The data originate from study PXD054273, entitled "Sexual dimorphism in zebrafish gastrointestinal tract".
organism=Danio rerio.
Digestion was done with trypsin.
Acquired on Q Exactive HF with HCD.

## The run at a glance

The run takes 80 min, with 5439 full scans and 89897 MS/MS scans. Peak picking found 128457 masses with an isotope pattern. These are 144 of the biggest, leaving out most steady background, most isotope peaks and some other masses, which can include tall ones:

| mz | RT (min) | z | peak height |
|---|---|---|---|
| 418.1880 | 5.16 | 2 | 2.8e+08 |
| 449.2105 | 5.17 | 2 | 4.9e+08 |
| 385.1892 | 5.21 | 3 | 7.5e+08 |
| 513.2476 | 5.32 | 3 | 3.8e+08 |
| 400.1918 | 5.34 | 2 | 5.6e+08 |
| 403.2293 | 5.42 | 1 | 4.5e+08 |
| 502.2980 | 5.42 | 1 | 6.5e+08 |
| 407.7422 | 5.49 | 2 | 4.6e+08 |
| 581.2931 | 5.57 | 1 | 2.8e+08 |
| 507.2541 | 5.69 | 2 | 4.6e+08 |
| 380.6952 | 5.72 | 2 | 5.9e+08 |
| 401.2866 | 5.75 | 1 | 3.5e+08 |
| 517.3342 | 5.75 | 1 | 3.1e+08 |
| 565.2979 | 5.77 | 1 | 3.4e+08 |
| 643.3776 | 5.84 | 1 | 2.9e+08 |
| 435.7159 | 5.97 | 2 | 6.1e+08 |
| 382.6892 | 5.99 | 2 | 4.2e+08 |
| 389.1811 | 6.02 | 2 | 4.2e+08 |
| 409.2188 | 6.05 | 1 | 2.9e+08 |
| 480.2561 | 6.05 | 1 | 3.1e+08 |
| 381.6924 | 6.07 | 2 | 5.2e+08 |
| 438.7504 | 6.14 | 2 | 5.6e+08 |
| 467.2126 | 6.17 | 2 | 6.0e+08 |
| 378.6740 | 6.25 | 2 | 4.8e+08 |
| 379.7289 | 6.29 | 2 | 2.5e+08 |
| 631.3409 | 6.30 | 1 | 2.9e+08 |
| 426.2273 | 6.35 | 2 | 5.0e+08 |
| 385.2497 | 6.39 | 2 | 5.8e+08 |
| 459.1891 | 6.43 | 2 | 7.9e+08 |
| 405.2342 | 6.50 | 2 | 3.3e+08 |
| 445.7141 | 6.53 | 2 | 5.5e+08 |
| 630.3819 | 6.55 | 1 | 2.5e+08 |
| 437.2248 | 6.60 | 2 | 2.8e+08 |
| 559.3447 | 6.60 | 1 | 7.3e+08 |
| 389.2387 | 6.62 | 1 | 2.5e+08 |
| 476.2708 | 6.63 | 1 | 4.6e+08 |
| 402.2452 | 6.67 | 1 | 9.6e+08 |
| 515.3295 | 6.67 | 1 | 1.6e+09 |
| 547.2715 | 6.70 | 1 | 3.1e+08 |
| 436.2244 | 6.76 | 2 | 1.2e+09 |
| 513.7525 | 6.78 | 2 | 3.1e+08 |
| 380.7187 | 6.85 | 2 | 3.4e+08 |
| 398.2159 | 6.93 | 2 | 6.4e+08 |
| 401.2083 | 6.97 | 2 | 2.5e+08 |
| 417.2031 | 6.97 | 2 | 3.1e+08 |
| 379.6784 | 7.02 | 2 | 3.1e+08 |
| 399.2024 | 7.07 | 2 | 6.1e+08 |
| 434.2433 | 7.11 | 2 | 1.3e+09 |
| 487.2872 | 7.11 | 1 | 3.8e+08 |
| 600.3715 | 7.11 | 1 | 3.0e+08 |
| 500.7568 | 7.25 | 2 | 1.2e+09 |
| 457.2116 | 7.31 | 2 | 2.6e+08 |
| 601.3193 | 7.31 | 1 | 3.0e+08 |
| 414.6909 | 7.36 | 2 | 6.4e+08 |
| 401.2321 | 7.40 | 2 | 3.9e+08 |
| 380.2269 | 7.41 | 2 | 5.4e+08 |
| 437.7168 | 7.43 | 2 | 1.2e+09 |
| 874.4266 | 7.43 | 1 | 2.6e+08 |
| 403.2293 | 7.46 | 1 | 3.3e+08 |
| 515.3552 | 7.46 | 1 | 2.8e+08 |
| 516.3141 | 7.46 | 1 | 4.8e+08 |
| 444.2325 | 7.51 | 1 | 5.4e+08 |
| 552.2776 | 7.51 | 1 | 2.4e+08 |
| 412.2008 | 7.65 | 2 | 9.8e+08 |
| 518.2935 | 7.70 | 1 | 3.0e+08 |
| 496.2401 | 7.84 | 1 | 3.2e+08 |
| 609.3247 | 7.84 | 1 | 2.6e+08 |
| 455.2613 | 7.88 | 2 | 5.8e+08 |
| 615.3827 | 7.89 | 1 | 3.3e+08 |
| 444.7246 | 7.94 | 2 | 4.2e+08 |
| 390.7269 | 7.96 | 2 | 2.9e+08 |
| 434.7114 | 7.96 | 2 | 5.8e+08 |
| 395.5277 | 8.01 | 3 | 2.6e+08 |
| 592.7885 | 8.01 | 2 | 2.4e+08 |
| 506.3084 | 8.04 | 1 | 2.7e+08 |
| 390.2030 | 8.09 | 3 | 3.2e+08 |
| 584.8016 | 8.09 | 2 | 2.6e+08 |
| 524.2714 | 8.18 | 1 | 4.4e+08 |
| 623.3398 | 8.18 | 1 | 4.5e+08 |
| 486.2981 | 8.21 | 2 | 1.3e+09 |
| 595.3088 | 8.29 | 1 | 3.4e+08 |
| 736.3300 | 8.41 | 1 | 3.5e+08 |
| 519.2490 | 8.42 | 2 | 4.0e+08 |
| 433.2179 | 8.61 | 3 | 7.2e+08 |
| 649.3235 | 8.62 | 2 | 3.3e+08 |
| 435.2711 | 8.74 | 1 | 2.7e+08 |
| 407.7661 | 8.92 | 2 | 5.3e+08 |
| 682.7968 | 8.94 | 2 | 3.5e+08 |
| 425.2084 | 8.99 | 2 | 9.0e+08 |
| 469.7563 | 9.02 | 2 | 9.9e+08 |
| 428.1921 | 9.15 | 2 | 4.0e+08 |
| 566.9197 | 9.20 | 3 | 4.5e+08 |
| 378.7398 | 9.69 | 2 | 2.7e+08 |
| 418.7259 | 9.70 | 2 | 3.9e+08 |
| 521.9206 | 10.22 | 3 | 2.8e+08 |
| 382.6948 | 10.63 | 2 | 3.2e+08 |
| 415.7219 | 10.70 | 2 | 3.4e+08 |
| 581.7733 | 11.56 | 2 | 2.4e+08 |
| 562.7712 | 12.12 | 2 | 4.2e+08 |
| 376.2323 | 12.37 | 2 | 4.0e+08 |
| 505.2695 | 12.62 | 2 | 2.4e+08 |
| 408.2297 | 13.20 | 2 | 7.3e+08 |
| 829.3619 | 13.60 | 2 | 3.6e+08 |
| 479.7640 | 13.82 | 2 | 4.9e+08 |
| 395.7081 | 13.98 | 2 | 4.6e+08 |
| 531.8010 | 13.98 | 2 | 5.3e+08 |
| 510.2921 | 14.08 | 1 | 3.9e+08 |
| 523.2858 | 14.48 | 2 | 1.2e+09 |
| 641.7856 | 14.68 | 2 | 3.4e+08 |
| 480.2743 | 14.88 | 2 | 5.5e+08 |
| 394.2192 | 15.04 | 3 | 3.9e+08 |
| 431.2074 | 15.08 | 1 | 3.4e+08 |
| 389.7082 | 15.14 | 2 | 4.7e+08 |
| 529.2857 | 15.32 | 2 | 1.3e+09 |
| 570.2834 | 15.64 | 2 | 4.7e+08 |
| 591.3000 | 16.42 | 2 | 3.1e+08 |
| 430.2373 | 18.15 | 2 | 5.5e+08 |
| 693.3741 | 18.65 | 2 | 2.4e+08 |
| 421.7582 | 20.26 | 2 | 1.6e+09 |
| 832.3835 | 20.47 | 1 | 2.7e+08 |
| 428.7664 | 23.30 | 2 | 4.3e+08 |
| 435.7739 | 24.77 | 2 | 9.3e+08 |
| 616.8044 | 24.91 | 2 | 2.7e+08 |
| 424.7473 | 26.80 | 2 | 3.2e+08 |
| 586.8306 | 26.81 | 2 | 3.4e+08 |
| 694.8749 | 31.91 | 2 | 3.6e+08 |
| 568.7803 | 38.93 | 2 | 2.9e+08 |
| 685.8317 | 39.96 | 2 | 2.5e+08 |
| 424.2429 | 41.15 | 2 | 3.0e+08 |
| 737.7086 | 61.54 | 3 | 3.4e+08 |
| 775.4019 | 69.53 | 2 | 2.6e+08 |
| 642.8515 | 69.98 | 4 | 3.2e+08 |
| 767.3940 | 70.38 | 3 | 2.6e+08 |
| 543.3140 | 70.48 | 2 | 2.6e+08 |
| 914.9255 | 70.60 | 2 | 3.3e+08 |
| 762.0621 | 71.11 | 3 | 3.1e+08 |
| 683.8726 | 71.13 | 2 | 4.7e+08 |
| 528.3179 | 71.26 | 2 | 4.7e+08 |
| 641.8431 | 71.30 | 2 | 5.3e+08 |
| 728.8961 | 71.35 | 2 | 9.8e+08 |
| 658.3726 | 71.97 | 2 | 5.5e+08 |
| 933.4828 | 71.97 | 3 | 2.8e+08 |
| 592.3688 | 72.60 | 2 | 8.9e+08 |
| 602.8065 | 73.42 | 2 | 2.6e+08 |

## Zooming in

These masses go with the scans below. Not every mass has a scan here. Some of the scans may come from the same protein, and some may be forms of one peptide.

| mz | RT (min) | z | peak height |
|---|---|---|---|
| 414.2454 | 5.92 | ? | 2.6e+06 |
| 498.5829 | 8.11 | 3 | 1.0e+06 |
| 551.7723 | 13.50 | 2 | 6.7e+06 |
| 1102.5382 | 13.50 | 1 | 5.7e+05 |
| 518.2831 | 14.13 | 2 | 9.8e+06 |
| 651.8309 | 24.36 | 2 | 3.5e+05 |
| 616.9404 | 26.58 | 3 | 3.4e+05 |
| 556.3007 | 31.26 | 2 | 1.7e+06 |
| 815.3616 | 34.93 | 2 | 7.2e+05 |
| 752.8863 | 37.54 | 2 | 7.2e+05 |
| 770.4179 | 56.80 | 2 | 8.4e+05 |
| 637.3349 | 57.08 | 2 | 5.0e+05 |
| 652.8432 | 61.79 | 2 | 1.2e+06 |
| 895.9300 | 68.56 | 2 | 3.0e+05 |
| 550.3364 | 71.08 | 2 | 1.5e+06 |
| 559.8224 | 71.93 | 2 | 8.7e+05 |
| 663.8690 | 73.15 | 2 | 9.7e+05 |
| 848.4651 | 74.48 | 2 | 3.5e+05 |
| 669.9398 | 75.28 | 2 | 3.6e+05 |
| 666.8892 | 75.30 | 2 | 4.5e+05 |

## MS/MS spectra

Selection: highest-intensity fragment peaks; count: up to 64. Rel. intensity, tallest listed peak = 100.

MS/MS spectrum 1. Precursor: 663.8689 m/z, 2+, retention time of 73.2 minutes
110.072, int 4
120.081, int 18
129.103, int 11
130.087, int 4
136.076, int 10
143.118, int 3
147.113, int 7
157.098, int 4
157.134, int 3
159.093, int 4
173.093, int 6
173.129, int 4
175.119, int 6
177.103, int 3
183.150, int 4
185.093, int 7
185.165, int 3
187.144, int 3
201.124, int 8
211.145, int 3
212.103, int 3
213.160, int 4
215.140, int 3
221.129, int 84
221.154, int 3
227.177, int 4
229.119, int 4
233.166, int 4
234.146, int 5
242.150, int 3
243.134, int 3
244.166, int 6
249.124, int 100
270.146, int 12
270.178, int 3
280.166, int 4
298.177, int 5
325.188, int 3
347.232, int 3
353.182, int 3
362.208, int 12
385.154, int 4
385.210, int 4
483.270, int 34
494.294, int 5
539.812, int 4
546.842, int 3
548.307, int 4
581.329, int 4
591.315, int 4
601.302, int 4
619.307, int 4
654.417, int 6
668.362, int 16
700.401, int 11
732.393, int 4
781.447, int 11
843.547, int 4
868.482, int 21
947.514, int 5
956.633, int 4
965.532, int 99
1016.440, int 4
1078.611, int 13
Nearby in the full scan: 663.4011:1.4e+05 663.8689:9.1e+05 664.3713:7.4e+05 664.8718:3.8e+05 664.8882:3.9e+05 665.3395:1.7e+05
Marked peaks:
- 147.113: y1
- 234.146: y2
- 347.232: y3
- 494.294: y4
- 581.329: y5
- 668.362: y6
- 781.447: y7
- 868.482: y8
- 965.532: y9
- 483.270: y9 2+
- 1078.611: y10
- 539.812: y10 2+
- 249.124: b2
- 362.208: b3
- 129.103: y1-H2O
- 130.087: y1-NH3
- 947.514: y9-H2O
- 221.129: a2
- 157.098: int. PS-CO
- 173.129: int. SI-CO
- 183.150: int. LP-CO
- 185.093: int. PS
- 201.124: int. SI
- 211.145: int. LP
- 280.166: int. LPS-H2O
- 298.177: int. LPS
- 385.210: int. PSIS
- 619.307: int. PSISSF
- 120.081: imm F
ID: TFLPSISSFLSK - 99%
Protein: Guided entry of tail-anchored proteins factor 1 (get1, Q6DRM0)

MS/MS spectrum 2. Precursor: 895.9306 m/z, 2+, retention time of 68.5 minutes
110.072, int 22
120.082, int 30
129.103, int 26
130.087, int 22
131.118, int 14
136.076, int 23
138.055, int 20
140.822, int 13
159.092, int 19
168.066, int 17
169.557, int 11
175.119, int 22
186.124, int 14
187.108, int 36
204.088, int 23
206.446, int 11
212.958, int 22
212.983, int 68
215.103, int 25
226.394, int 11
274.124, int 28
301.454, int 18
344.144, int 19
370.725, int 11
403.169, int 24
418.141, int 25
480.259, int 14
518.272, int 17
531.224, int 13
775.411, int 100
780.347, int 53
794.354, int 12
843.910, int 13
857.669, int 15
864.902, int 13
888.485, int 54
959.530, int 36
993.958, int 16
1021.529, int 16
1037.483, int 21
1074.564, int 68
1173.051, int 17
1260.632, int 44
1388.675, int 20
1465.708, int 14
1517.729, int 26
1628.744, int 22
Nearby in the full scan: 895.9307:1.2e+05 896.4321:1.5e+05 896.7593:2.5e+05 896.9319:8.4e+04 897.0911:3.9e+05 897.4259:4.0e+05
Marked peaks:
- 175.119: y1
- 518.272: y4
- 775.411: y7
- 888.485: y8
- 959.530: y9
- 480.259: y9 2+
- 1074.564: y10
- 1260.632: y11
- 1388.675: y12
- 1517.729: y13
- 274.124: b2
- 403.169: b3
- 531.224: b4
- 418.141: int. C[Carbamidomethyl]EQ
- 159.092: imm W
ID: IC[Carbamidomethyl]EQWDALGSLTQNR - 99%
Protein: Alpha-actinin-4 isoform X2 (actn4, A0A8M9QL95)

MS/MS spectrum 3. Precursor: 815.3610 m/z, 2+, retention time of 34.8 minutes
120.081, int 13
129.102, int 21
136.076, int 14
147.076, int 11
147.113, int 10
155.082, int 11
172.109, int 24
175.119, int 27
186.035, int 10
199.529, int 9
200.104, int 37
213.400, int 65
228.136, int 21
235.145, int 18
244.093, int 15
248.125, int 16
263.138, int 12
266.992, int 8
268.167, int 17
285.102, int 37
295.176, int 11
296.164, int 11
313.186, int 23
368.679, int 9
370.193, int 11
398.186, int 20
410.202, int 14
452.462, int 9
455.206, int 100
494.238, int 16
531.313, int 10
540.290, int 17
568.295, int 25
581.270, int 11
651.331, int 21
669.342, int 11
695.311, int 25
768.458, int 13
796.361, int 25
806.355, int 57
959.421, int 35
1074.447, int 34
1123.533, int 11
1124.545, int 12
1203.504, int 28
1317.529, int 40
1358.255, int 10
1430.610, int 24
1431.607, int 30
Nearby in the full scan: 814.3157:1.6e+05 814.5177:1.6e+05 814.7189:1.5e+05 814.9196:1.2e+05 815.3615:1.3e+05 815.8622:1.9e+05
Marked peaks:
- 175.119: y1
- 494.238: y4
- 581.270: y5
- 695.311: y6
- 796.361: y7
- 959.421: y8
- 1074.447: y9
- 1203.504: y10
- 1317.529: y11
- 1430.610: y12
- 200.104: b2
- 313.186: b3
- 295.176: b3-H2O
- 296.164: b3-NH3
- 410.202: b4-NH3
- 172.109: a2
- 806.355: prec-H2O 2+
- 228.136: int. LN
- 244.093: int. NE
- 120.081: imm F
- 136.076: imm Y
- 1431.607: y12 isotope
ID: QALNEDYTNSGFDR - 99%
Protein: Endonuclease domain-containing 1 protein-like (si:dkey-243k1.3, A0A0R4IVU6)

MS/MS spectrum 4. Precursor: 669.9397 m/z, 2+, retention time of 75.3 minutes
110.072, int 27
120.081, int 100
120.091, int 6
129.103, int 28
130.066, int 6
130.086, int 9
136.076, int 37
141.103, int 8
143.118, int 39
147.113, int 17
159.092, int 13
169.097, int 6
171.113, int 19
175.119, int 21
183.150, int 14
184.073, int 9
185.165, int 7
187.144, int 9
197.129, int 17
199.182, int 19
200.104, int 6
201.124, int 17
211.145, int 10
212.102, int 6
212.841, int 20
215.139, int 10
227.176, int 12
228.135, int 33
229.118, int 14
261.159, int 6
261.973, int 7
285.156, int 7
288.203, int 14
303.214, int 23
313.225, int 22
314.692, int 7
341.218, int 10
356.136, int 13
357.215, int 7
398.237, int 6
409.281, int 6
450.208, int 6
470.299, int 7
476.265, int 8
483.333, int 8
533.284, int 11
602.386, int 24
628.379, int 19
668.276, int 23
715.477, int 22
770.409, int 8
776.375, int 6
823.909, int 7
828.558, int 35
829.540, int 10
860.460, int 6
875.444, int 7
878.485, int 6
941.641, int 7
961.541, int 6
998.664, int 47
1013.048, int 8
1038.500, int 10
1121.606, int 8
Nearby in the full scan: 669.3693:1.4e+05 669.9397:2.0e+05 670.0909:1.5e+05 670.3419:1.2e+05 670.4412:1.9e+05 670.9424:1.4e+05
Marked peaks:
- 147.113: y1
- 602.386: y6
- 715.477: y7
- 828.558: y8
- 941.641: y9
- 998.664: y10
- 171.113: b2
- 228.135: b3
- 341.218: b4
- 398.237: b5
- 129.103: y1-H2O
- 130.086: y1-NH3
- 143.118: a2
- 313.225: a4
- 357.215: int. LGSV
ID: GLGIGIILGSVLVK - 99%
Protein: Mannose-P-dolichol utilization defect 1 protein homolog (mpdu1b, Q6IQH2)

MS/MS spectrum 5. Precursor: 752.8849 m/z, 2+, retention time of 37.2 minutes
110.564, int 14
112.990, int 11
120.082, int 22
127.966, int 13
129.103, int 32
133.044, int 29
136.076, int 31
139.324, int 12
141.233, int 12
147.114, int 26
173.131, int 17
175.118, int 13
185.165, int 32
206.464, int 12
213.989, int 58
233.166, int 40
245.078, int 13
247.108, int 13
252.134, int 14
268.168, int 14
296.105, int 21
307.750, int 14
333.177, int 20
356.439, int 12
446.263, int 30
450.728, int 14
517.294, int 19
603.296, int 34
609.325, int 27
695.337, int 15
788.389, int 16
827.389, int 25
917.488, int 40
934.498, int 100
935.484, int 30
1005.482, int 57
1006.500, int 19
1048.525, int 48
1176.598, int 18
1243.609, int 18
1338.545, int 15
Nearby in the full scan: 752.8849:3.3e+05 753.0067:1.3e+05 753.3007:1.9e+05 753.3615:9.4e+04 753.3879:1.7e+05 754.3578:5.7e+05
Marked peaks:
- 147.114: y1
- 333.177: y3
- 446.263: y4
- 609.325: y5
- 934.498: y8
- 1048.525: y9
- 1176.598: y10
- 129.103: y1-H2O
- 173.131: a2
- 136.076: imm Y
ID: LSQQNPDIYLGEK - 99%
Protein: Endonuclease domain-containing 1 protein-like (si:dkey-243k1.3, A0A0R4IVU6)

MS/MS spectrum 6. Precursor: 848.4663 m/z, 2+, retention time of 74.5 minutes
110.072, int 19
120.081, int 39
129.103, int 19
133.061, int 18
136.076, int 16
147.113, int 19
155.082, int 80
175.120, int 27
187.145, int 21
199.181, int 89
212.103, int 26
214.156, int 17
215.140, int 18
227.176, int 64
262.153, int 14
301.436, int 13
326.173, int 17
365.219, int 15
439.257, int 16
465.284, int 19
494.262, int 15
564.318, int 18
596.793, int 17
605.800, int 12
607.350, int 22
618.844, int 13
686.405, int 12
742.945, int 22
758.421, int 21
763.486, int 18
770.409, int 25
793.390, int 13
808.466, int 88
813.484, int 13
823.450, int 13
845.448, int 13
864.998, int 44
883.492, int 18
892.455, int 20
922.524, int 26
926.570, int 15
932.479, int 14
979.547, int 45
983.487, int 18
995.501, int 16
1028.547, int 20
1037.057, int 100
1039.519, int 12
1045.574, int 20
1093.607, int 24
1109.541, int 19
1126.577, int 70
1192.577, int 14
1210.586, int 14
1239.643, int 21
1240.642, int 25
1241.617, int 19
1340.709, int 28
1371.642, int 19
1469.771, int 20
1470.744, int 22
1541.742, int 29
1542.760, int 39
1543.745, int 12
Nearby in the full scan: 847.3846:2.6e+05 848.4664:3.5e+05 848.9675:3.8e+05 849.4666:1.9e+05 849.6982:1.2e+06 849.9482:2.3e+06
Marked peaks:
- 147.113: y1
- 365.219: y3
- 494.262: y4
- 607.350: y5
- 770.409: y6
- 883.492: y7
- 1126.577: y9
- 1340.709: y11
- 1469.771: y12
- 227.176: b2
- 129.103: y1-H2O
- 1109.541: y9-NH3
- 439.257: b4-H2O
- 199.181: a2
- 120.081: imm F
- 136.076: imm Y
ID: LLETIDQLYLEFAK - 99%
Protein: a variant or close relative of Alpha-actinin-4 isoform X2 (actn4, A0A8M9QL95)

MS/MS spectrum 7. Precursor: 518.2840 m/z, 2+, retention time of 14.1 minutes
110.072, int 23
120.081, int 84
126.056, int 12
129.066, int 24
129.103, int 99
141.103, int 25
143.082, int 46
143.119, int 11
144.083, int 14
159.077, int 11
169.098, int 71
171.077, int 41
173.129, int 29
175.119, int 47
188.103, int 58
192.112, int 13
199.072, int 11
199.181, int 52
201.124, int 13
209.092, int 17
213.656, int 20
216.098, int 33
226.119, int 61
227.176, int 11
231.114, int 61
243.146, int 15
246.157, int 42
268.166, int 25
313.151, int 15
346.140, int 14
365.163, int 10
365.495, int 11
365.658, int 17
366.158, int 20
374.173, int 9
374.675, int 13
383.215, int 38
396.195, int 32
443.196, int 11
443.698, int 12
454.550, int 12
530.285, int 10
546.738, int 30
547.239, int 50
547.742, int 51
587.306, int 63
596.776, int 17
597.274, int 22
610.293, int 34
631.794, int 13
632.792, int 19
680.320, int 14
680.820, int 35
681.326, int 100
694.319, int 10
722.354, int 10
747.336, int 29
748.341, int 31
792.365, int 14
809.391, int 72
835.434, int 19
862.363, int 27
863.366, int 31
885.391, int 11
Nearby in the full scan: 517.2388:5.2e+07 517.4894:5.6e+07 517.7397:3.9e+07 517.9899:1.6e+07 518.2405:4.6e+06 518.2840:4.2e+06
Marked peaks:
- 175.119: y1
- 610.293: y5
- 681.326: y6
- 809.391: y7
- 227.176: b2
- 792.365: y7-NH3
- 396.195: y7-H2O 2+
- 199.181: a2
ID: LIQAGTNYR - 99%
Protein: Mannose-P-dolichol utilization defect 1 protein homolog (mpdu1b, Q6IQH2)

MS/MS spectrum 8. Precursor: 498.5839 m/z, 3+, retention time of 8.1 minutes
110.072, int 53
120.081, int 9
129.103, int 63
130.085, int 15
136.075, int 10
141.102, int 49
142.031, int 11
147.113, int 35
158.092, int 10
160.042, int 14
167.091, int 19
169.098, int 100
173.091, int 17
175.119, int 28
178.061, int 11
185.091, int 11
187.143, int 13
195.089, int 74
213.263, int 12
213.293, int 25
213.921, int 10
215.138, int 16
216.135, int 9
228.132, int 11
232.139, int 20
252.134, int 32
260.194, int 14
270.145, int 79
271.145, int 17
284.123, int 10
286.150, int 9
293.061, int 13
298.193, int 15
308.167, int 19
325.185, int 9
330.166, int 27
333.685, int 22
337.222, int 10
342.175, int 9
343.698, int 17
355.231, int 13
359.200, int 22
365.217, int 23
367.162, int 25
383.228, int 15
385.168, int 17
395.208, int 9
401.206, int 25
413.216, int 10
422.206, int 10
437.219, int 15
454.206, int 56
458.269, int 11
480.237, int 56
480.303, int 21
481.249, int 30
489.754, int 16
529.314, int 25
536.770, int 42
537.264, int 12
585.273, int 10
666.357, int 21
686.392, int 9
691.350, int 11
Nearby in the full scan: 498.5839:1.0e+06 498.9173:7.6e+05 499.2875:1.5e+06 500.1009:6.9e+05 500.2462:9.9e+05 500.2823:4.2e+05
Marked peaks:
- 175.119: y1
- 359.200: y3
- 458.269: y4
- 529.314: y5
- 666.357: y6
- 333.685: y6 2+
- 536.770: y10 2+
- 195.089: b2
- 308.167: b3
- 422.206: b4
- 158.092: y1-NH3
- 342.175: y3-NH3
- 585.273: y11-NH3 2+
- 167.091: a2
- 325.185: int. LNP
- 110.072: imm H
ID: GHLNPN[Deamidated]GHHAVPSR - 90%
Protein: Endonuclease domain-containing 1 protein-like (si:dkey-243k1.3, A0A0R4IVU6)

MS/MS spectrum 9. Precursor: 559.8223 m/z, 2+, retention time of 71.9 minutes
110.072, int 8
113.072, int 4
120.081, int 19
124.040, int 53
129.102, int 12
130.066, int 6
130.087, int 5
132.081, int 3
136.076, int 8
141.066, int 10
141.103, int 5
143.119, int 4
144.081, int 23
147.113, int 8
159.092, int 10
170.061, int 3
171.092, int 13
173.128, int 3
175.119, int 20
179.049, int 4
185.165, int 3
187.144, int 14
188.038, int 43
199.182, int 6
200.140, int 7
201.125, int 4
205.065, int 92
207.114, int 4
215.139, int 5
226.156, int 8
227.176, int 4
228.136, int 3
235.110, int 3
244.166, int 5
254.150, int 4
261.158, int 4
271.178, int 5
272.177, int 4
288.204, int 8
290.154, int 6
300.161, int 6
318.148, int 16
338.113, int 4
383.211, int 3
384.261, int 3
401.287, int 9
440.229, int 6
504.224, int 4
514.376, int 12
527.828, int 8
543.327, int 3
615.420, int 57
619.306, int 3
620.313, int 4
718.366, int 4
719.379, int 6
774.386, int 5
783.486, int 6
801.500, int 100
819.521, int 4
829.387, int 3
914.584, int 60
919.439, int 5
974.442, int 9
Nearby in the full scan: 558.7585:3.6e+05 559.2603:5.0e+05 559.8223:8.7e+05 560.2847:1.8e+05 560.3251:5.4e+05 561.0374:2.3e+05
Marked peaks:
- 175.119: y1
- 288.204: y2
- 401.287: y3
- 514.376: y4
- 615.420: y5
- 801.500: y6
- 914.584: y7
- 205.065: b2
- 318.148: b3
- 504.224: b4
- 718.366: b6
- 271.178: y2-NH3
- 384.261: y3-NH3
- 783.486: y6-H2O
- 141.066: b2-CH4SO
- 254.150: b3-CH4SO
- 440.229: b4-CH4SO
- 290.154: a3
- 527.828: prec-CH4SO 2+
- 187.144: int. TI-CO
- 199.182: int. II-CO
- 215.139: int. TI
- 227.176: int. II
- 159.092: imm W
ID: GM[Oxidation]IWTIILR - 99%
Protein: Alpha-actinin-4 isoform X2 (actn4, A0A8M9QL95)

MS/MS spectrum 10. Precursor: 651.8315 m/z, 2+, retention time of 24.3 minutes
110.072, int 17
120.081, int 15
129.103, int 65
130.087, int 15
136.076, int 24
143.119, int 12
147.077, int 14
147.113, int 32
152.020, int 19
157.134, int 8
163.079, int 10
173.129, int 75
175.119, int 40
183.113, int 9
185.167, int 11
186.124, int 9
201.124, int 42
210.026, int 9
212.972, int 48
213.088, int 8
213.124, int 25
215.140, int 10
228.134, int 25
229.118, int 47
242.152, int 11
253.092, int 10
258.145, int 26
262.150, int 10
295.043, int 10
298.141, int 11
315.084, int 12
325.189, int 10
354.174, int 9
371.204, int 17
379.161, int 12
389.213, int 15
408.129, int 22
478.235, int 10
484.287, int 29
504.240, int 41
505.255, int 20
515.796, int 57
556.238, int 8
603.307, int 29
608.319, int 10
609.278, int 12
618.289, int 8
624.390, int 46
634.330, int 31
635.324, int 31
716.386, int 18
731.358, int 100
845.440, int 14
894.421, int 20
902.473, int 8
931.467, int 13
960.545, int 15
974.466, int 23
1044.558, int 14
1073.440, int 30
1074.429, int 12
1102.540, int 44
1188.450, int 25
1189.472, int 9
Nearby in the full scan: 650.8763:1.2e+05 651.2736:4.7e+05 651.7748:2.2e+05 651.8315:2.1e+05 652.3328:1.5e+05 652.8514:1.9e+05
Marked peaks:
- 147.113: y1
- 389.213: y4
- 504.240: y5
- 603.307: y6
- 716.386: y7
- 845.440: y8
- 974.466: y9
- 1102.540: y11
- 608.319: y12 2+
- 201.124: b2
- 258.145: b3
- 129.103: y1-H2O
- 130.087: y1-NH3
- 371.204: y4-H2O
- 183.113: b2-H2O
- 173.129: a2
- 242.152: int. IGA
ID: SIGAEEIVDGNAK - 99%
Protein: Alpha-actinin-4 isoform X2 (actn4, A0A8M9QL95)

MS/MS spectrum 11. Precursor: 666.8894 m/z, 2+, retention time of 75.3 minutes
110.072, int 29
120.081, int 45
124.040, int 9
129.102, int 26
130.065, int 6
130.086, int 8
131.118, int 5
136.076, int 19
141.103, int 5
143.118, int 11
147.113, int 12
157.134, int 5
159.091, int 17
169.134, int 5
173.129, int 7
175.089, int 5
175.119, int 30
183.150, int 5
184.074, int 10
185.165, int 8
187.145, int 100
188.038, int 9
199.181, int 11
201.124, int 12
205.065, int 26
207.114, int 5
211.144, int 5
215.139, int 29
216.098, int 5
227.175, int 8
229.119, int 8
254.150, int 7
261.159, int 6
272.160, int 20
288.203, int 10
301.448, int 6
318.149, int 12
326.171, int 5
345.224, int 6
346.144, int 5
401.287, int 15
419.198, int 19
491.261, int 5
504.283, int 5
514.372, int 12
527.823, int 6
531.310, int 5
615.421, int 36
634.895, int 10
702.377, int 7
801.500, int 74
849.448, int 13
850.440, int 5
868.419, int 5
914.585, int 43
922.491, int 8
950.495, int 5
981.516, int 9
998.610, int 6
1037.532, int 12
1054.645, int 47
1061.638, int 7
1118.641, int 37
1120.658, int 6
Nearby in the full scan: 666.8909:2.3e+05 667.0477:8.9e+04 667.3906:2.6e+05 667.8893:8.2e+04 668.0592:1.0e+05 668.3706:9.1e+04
Against scan 9, this peptide measures about 214.13 Da heavier. Recurring here: that scan's y1, y2, y3, y4, y5, y6 and y7. Shifted by that mass: that scan's b2 to 419.198 (b4 here).
Marked peaks:
- 175.119: y1
- 288.203: y2
- 401.287: y3
- 514.372: y4
- 615.421: y5
- 801.500: y6
- 914.585: y7
- 531.310: y8 2+
- 1118.641: y9
- 215.139: b2
- 272.160: b3
- 419.198: b4
- 1054.645: y9-CH4SO
- 254.150: b3-H2O
- 187.145: a2
- 634.895: prec-CH4SO 2+
- 199.181: int. II-CO
- 205.065: int. GM[Oxidation]
- 227.175: int. II
- 318.149: int. LGM[Oxidation]
- 159.091: imm W
ID: TLGM[Oxidation]IWTIILR - 99%
Protein: Alpha-actinin-4 isoform X2 (actn4, A0A8M9QL95)

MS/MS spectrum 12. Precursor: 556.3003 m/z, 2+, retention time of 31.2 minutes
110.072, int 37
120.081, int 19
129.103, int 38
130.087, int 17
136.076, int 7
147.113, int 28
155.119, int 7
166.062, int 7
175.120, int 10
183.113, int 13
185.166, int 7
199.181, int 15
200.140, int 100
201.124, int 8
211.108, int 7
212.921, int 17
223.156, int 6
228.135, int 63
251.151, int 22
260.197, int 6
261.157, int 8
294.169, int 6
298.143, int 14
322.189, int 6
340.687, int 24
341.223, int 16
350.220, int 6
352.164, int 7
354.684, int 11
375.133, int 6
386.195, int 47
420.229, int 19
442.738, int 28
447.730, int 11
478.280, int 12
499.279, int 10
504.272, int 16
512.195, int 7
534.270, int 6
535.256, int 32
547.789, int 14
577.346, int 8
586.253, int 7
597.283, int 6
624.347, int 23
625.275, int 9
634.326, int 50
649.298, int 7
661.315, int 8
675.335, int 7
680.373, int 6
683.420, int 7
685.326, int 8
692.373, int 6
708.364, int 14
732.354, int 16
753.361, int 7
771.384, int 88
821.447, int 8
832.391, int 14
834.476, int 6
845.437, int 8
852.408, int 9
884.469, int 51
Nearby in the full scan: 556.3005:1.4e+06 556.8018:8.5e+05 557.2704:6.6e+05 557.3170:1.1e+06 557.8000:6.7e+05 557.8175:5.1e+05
Marked peaks:
- 147.113: y1
- 260.197: y2
- 420.229: y3
- 535.256: y4
- 634.326: y5
- 771.384: y6
- 386.195: y6 2+
- 884.469: y7
- 442.738: y7 2+
- 499.279: y8 2+
- 228.135: b2
- 341.223: b3
- 478.280: b4
- 577.346: b5
- 692.373: b6
- 852.408: b7
- 129.103: y1-H2O
- 130.087: y1-NH3
- 211.108: b2-NH3
- 200.140: a2
- 547.789: prec-NH3 2+
- 223.156: int. LH-CO
- 251.151: int. LH
- 350.220: int. LHV
- 352.164: int. HVD
- 375.133: int. VDC[Carbamidomethyl]
- 512.195: int. HVDC[Carbamidomethyl]
- 110.072: imm H
ID: NLLHVDC[Carbamidomethyl]LK - 99%
Protein: Mannose-P-dolichol utilization defect 1 protein homolog (mpdu1b, Q6IQH2)

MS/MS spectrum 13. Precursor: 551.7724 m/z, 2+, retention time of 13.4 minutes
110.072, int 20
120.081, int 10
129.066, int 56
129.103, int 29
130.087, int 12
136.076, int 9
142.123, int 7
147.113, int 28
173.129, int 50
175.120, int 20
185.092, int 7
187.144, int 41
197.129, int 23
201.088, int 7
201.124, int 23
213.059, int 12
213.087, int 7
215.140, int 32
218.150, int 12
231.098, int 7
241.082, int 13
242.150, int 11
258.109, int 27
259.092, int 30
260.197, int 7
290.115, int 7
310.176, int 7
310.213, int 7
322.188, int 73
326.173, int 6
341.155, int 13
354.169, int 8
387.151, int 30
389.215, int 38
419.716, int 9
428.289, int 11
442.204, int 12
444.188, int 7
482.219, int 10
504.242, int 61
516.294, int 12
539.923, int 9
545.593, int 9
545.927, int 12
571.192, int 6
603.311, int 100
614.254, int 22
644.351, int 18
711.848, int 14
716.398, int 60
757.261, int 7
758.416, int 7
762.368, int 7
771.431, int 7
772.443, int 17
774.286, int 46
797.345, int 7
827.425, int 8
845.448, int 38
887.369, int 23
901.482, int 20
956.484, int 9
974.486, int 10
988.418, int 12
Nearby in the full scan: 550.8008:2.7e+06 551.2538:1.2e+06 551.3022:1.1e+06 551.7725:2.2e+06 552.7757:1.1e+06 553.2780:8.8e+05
Compared with scan 10, the neutral mass is about 200.12 Da lighter. Shared peaks include scan 10's y1, y4, y5, y6, y7 and y9.
Marked peaks:
- 147.113: y1
- 218.150: y2
- 389.215: y4
- 504.242: y5
- 603.311: y6
- 716.398: y7
- 974.486: y9
- 129.066: b2
- 258.109: b3
- 387.151: b4
- 129.103: y1-H2O
- 130.087: y1-NH3
- 201.124: y2-NH3
- 827.425: y8-H2O
- 201.088: int. AE
- 231.098: int. EE-CO
- 241.082: int. EE-H2O
- 259.092: int. EE
ID: GAEEIVDGNAK - 99%
Protein: Alpha-actinin-4 isoform X2 (actn4, A0A8M9QL95)

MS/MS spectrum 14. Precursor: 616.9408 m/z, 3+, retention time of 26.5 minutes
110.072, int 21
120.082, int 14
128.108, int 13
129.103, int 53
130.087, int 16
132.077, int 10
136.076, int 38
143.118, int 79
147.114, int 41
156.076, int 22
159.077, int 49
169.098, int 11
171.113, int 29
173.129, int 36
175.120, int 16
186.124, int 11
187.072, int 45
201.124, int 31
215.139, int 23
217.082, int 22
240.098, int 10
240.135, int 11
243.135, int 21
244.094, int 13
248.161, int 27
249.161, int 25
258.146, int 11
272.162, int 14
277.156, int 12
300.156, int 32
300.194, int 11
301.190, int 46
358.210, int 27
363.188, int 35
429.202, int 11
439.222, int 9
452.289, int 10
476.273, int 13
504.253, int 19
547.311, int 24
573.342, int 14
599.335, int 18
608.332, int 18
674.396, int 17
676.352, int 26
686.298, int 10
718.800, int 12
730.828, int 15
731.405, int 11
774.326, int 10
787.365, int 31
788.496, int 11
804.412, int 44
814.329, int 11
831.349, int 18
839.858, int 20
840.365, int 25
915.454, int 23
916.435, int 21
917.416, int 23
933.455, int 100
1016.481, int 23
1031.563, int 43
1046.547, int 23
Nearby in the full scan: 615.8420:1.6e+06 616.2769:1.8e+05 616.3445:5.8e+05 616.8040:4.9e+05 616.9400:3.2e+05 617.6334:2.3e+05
Marked peaks:
- 147.114: y1
- 439.222: y3
- 814.329: y6
- 718.800: y11 2+
- 839.858: y13 2+
- 171.113: b2
- 129.103: y1-H2O
- 130.087: y1-NH3
- 258.146: y2-H2O
- 774.326: y12-NH3 2+
- 831.349: y13-NH3 2+
- 143.118: a2
- 110.072: imm H
- 136.076: imm Y
- 840.365: y13 2+ isotope
ID: AVNQENEHLMEDYEK - 80%
Protein: Alpha-actinin-4 isoform X2 (actn4, A0A8M9QL95), if the peptide is right

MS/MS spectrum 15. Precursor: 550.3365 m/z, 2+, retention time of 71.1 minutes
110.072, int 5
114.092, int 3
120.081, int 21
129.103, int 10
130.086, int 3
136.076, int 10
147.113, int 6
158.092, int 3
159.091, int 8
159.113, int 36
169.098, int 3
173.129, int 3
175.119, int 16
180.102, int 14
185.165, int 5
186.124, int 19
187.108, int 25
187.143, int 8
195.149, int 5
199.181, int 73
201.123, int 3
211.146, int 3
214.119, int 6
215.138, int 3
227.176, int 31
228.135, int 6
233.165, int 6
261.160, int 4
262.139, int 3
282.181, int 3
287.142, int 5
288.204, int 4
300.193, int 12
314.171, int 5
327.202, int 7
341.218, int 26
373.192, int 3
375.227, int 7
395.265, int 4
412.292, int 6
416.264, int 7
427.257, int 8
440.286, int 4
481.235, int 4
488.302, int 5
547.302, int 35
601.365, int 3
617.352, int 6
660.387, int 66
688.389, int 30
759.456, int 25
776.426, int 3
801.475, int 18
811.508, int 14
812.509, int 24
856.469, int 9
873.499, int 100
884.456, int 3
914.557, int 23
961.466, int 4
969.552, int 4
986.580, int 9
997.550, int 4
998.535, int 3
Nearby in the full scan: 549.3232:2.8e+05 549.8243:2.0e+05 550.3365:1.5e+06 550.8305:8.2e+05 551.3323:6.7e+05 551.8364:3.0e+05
Marked peaks:
- 175.119: y1
- 288.204: y2
- 416.264: y3
- 547.302: y4
- 660.387: y5
- 759.456: y6
- 873.499: y7
- 986.580: y8
- 227.176: b2
- 341.218: b3
- 440.286: b4
- 158.092: y1-NH3
- 856.469: y7-NH3
- 969.552: y8-NH3
- 199.181: a2
- 412.292: a4
- 186.124: int. NV-CO
- 214.119: int. NV
- 228.135: int. LN
- 327.202: int. LNV
- 373.192: int. LMQ
ID: LLNVLMQLR - 99%
Protein: SWI/SNF-related matrix-associated actin-dependent regulator of chromatin subfamily A member 5 (smarca5, B8A552)
Probably mixed in: SVLIAEILDK [z=2] - y1 147.113, b2 187.108, y2 262.139, b3 300.193, y3 375.227, y5 617.352, y6 688.389, y7 801.475, y8 914.557

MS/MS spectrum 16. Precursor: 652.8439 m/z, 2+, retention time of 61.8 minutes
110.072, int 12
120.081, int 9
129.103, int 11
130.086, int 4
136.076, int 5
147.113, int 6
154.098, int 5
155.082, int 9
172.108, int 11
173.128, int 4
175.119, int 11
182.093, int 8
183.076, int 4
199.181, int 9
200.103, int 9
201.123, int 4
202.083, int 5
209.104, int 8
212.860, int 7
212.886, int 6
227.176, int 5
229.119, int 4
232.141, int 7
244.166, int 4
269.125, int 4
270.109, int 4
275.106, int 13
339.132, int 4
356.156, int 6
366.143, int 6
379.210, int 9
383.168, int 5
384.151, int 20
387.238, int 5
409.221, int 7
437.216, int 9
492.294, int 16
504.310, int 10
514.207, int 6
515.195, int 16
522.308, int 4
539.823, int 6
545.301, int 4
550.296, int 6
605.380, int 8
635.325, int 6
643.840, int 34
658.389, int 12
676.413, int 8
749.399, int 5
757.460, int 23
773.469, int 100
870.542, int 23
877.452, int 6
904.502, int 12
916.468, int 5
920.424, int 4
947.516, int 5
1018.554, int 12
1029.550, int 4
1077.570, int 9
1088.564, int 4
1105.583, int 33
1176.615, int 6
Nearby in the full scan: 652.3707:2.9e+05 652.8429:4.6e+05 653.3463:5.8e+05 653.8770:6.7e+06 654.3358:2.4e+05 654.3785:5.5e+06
Marked peaks:
- 175.119: y1
- 232.141: y2
- 379.210: y3
- 492.294: y4
- 605.380: y5
- 676.413: y6
- 773.469: y7
- 387.238: y7 2+
- 904.502: y8
- 1018.554: y9
- 1105.583: y10
- 1176.615: y11
- 200.103: b2
- 1088.564: y10-NH3
- 182.093: b2-H2O
- 183.076: b2-NH3
- 269.125: b3-H2O
- 270.109: b3-NH3
- 383.168: b4-H2O
- 384.151: b4-NH3
- 514.207: b5-H2O
- 515.195: b5-NH3
- 172.108: a2
- 643.840: prec-H2O 2+
- 199.181: int. II-CO
- 202.083: int. SN
- 227.176: int. II
- 120.081: imm F
ID: QASNMPAIIFGR - 99%
Protein: Mannose-P-dolichol utilization defect 1 protein homolog (mpdu1b, Q6IQH2)

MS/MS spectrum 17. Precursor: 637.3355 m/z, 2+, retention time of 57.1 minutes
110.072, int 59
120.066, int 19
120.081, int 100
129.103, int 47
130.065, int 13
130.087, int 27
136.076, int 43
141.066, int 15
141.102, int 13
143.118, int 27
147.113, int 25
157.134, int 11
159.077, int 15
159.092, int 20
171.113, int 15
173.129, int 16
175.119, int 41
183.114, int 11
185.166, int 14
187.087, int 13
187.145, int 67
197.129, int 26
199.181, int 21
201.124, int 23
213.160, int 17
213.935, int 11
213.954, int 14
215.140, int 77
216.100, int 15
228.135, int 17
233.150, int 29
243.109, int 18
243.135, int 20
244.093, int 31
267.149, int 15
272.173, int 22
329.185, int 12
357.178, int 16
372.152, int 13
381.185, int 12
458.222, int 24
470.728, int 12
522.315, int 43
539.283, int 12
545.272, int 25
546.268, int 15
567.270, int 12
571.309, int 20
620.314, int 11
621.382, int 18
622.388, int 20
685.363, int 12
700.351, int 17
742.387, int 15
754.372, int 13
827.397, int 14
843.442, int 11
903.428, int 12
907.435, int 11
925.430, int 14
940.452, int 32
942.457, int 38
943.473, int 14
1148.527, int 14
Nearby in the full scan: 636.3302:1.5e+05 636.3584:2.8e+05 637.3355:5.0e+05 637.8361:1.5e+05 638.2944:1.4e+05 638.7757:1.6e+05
Marked peaks:
- 120.066: y1
- 233.150: y2
- 215.140: b2
- 329.185: b3
- 458.222: b4
- 571.309: b5
- 700.351: b6
- 942.457: b8
- 685.363: y6-H2O
- 197.129: b2-H2O
- 925.430: b8-NH3
- 187.145: a2
- 357.178: int. INE
- 372.152: int. ENQ
ID: TINEIENQVLT - 99%
Protein: Alpha-actinin-4 isoform X2 (actn4, A0A8M9QL95)

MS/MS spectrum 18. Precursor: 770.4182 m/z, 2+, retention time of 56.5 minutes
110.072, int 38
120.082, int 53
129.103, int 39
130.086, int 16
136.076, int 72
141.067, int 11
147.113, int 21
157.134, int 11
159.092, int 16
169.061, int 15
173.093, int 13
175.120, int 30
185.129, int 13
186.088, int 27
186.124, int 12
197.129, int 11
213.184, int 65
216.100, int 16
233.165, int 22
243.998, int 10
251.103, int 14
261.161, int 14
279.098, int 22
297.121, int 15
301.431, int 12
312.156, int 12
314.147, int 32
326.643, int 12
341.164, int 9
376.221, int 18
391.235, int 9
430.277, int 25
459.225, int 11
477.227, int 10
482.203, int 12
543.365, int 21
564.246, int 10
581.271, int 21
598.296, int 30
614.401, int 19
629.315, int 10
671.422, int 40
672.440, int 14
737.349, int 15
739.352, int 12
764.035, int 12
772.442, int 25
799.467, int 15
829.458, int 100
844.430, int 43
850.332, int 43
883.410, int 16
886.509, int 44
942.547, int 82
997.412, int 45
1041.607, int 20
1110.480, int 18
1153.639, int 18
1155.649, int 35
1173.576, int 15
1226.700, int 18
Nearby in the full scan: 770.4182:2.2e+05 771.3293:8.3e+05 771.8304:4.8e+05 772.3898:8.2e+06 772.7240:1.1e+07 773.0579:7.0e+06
Marked peaks:
- 147.113: y1
- 376.221: y3
- 772.442: y6
- 829.458: y7
- 942.547: y8
- 1041.607: y9
- 1155.649: y10
- 1226.700: y11
- 186.088: b2
- 314.147: b3
- 598.296: b6
- 129.103: y1-H2O
- 130.086: y1-NH3
- 169.061: b2-NH3
- 297.121: b3-NH3
- 482.203: b5-NH3
- 581.271: b6-NH3
- 341.164: int. GPW
- 159.092: imm W
ID: ANQANVIGPWIQTK - 99%
Protein: a variant or close relative of Alpha-actinin-4 isoform X2 (actn4, A0A8M9QL95)

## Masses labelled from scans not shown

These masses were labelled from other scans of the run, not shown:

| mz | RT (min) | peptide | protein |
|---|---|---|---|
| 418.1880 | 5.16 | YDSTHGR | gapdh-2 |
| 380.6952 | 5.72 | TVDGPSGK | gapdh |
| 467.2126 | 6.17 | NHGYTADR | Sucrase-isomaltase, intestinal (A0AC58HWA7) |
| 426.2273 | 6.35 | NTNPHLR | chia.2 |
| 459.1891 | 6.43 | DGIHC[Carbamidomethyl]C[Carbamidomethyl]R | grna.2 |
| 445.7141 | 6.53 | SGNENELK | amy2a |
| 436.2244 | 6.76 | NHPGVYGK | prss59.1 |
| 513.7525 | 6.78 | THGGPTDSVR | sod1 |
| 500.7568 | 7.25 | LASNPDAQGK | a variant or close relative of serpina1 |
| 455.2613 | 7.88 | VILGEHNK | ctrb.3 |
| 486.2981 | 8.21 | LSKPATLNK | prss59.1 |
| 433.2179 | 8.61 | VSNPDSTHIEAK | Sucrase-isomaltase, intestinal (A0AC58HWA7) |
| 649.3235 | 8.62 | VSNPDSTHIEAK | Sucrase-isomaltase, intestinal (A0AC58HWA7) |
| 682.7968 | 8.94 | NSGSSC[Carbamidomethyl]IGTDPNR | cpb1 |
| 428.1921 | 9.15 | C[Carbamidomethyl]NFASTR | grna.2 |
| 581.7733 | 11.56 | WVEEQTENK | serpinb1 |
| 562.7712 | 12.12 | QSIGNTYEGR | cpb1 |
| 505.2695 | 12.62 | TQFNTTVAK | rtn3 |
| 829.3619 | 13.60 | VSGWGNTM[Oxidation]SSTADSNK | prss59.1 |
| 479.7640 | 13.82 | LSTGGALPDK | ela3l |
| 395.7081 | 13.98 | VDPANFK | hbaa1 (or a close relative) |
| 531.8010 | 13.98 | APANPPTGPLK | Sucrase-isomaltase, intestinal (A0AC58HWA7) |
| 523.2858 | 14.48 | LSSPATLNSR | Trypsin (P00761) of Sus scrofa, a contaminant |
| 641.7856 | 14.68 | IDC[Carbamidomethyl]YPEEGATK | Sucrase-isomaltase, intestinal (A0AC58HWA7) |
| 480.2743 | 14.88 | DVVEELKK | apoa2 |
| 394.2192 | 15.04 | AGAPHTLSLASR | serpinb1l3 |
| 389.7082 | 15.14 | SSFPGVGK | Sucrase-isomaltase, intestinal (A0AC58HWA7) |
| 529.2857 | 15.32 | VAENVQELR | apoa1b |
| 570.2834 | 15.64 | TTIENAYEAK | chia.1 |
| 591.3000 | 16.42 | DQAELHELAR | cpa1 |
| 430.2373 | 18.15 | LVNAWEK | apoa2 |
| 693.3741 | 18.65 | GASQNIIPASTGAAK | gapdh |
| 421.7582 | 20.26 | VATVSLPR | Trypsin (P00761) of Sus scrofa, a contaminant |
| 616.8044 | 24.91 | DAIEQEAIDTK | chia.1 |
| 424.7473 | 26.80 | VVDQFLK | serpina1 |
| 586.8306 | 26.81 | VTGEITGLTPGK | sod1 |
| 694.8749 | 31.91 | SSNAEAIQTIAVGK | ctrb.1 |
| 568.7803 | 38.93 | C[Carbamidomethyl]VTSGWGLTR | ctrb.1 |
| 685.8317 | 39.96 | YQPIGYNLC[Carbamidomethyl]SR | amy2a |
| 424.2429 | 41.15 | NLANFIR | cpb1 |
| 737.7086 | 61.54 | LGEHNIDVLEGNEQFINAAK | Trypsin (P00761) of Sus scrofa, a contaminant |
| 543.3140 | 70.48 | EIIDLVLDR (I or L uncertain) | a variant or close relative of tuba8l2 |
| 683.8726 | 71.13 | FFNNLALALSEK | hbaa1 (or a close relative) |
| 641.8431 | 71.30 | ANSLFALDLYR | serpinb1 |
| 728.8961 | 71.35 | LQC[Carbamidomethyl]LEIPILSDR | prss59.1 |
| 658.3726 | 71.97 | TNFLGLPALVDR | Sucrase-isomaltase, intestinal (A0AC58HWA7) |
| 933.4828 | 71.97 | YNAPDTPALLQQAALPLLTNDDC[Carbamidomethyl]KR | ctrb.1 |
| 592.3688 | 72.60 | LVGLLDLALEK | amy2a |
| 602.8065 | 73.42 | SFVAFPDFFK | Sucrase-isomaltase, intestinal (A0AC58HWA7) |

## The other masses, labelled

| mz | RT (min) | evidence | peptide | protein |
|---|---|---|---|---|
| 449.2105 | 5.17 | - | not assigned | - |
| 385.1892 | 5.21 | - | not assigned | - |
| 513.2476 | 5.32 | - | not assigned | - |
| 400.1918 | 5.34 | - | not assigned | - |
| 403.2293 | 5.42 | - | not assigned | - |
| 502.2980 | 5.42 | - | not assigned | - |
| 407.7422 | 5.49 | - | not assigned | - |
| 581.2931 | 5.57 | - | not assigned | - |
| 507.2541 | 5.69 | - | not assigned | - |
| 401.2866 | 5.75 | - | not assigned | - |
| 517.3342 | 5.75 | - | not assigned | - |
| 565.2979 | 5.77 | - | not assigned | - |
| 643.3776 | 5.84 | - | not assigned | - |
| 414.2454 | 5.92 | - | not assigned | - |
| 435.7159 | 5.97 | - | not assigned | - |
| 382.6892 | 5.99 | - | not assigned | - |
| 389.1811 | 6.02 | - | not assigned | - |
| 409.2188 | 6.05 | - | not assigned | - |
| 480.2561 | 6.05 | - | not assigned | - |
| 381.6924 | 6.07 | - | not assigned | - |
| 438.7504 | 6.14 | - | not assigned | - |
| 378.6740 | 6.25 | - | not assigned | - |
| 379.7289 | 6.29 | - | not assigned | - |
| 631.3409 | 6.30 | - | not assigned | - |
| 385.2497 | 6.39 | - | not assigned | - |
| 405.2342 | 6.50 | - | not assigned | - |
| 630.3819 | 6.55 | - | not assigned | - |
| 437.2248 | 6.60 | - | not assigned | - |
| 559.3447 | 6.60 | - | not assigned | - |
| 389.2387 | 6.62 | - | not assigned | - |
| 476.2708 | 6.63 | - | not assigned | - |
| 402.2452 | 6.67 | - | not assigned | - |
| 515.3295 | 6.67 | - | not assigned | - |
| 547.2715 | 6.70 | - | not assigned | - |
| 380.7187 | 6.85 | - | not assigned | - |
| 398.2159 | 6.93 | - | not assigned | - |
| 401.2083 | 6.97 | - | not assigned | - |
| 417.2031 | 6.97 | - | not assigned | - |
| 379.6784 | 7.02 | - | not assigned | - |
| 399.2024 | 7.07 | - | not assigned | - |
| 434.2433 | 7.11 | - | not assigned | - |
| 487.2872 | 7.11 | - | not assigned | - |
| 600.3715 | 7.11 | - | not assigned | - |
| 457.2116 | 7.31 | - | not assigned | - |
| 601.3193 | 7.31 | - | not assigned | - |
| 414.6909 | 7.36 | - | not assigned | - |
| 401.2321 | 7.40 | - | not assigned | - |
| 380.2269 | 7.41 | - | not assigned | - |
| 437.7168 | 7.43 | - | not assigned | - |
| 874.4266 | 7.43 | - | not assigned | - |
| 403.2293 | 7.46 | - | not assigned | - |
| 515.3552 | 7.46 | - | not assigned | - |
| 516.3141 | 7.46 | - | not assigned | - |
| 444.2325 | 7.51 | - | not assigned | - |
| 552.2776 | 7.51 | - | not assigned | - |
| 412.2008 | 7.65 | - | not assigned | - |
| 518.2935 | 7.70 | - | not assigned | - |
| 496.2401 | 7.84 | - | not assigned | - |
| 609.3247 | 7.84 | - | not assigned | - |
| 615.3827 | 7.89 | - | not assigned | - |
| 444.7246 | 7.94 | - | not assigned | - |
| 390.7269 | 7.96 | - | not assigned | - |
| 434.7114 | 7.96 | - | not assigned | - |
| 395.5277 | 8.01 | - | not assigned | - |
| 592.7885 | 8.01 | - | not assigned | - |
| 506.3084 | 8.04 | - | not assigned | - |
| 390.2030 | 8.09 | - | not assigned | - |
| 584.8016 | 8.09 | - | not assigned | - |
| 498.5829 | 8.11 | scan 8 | GHLNPN[Deamidated]GHHAVPSR | si:dkey-243k1.3 |
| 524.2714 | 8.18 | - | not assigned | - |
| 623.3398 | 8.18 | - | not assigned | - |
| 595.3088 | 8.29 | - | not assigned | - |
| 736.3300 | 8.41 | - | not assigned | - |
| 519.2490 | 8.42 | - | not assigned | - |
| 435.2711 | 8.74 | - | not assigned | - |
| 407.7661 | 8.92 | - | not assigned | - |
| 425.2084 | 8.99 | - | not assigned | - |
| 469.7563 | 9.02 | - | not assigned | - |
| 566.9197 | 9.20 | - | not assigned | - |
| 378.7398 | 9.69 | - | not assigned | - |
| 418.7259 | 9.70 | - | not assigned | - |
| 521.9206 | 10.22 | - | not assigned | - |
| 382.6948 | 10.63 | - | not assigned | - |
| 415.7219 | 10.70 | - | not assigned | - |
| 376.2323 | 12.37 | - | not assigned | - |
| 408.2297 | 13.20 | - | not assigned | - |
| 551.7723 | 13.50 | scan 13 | GAEEIVDGNAK | actn4 |
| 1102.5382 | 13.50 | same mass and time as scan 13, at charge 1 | GAEEIVDGNAK | actn4 |
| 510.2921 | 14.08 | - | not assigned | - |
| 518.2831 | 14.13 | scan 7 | LIQAGTNYR | mpdu1b |
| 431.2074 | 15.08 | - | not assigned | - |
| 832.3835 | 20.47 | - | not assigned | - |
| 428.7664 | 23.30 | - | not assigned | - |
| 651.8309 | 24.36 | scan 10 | SIGAEEIVDGNAK | actn4 |
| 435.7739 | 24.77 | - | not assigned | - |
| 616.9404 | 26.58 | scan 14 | AVNQENEHLMEDYEK (uncertain) | actn4, if the peptide is right |
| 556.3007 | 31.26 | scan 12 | NLLHVDC[Carbamidomethyl]LK | mpdu1b |
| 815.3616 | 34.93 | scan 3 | QALNEDYTNSGFDR | si:dkey-243k1.3 |
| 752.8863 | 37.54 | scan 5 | LSQQNPDIYLGEK | si:dkey-243k1.3 |
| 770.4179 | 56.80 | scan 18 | ANQANVIGPWIQTK | a variant or close relative of actn4 |
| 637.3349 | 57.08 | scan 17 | TINEIENQVLT | actn4 |
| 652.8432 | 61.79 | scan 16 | QASNMPAIIFGR | mpdu1b |
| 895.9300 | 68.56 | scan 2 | IC[Carbamidomethyl]EQWDALGSLTQNR | actn4 |
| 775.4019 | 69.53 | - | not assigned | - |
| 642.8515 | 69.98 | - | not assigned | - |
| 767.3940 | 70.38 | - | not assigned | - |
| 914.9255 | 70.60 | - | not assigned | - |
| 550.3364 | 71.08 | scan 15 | LLNVLMQLR | smarca5 |
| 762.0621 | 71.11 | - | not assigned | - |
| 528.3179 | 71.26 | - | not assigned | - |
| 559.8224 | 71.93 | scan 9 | GM[Oxidation]IWTIILR | actn4 |
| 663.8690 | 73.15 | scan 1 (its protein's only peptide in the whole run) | TFLPSISSFLSK | get1 (rests on one peptide) |
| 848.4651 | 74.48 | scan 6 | LLETIDQLYLEFAK | a variant or close relative of actn4 |
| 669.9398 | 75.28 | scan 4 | GLGIGIILGSVLVK | mpdu1b |
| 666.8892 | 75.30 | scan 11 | TLGM[Oxidation]IWTIILR | actn4 |

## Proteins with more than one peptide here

- Scans 2, 6, 9, 10, 11, 13, 17 and 18: 8 peptides of Alpha-actinin-4 isoform X2 (actn4, A0A8M9QL95) or of its close relatives. Scan 14 may belong here too.
- Scans 3, 5 and 8: 3 peptides of Endonuclease domain-containing 1 protein-like (si:dkey-243k1.3, A0A0R4IVU6). These scans cover residues 115-155 of its 283 residues.
- Scans 4, 7, 12 and 16: 4 peptides of Mannose-P-dolichol utilization defect 1 protein homolog (mpdu1b, Q6IQH2). These scans cover residues 38-46, 52-65 and 165-185 of its 255 residues.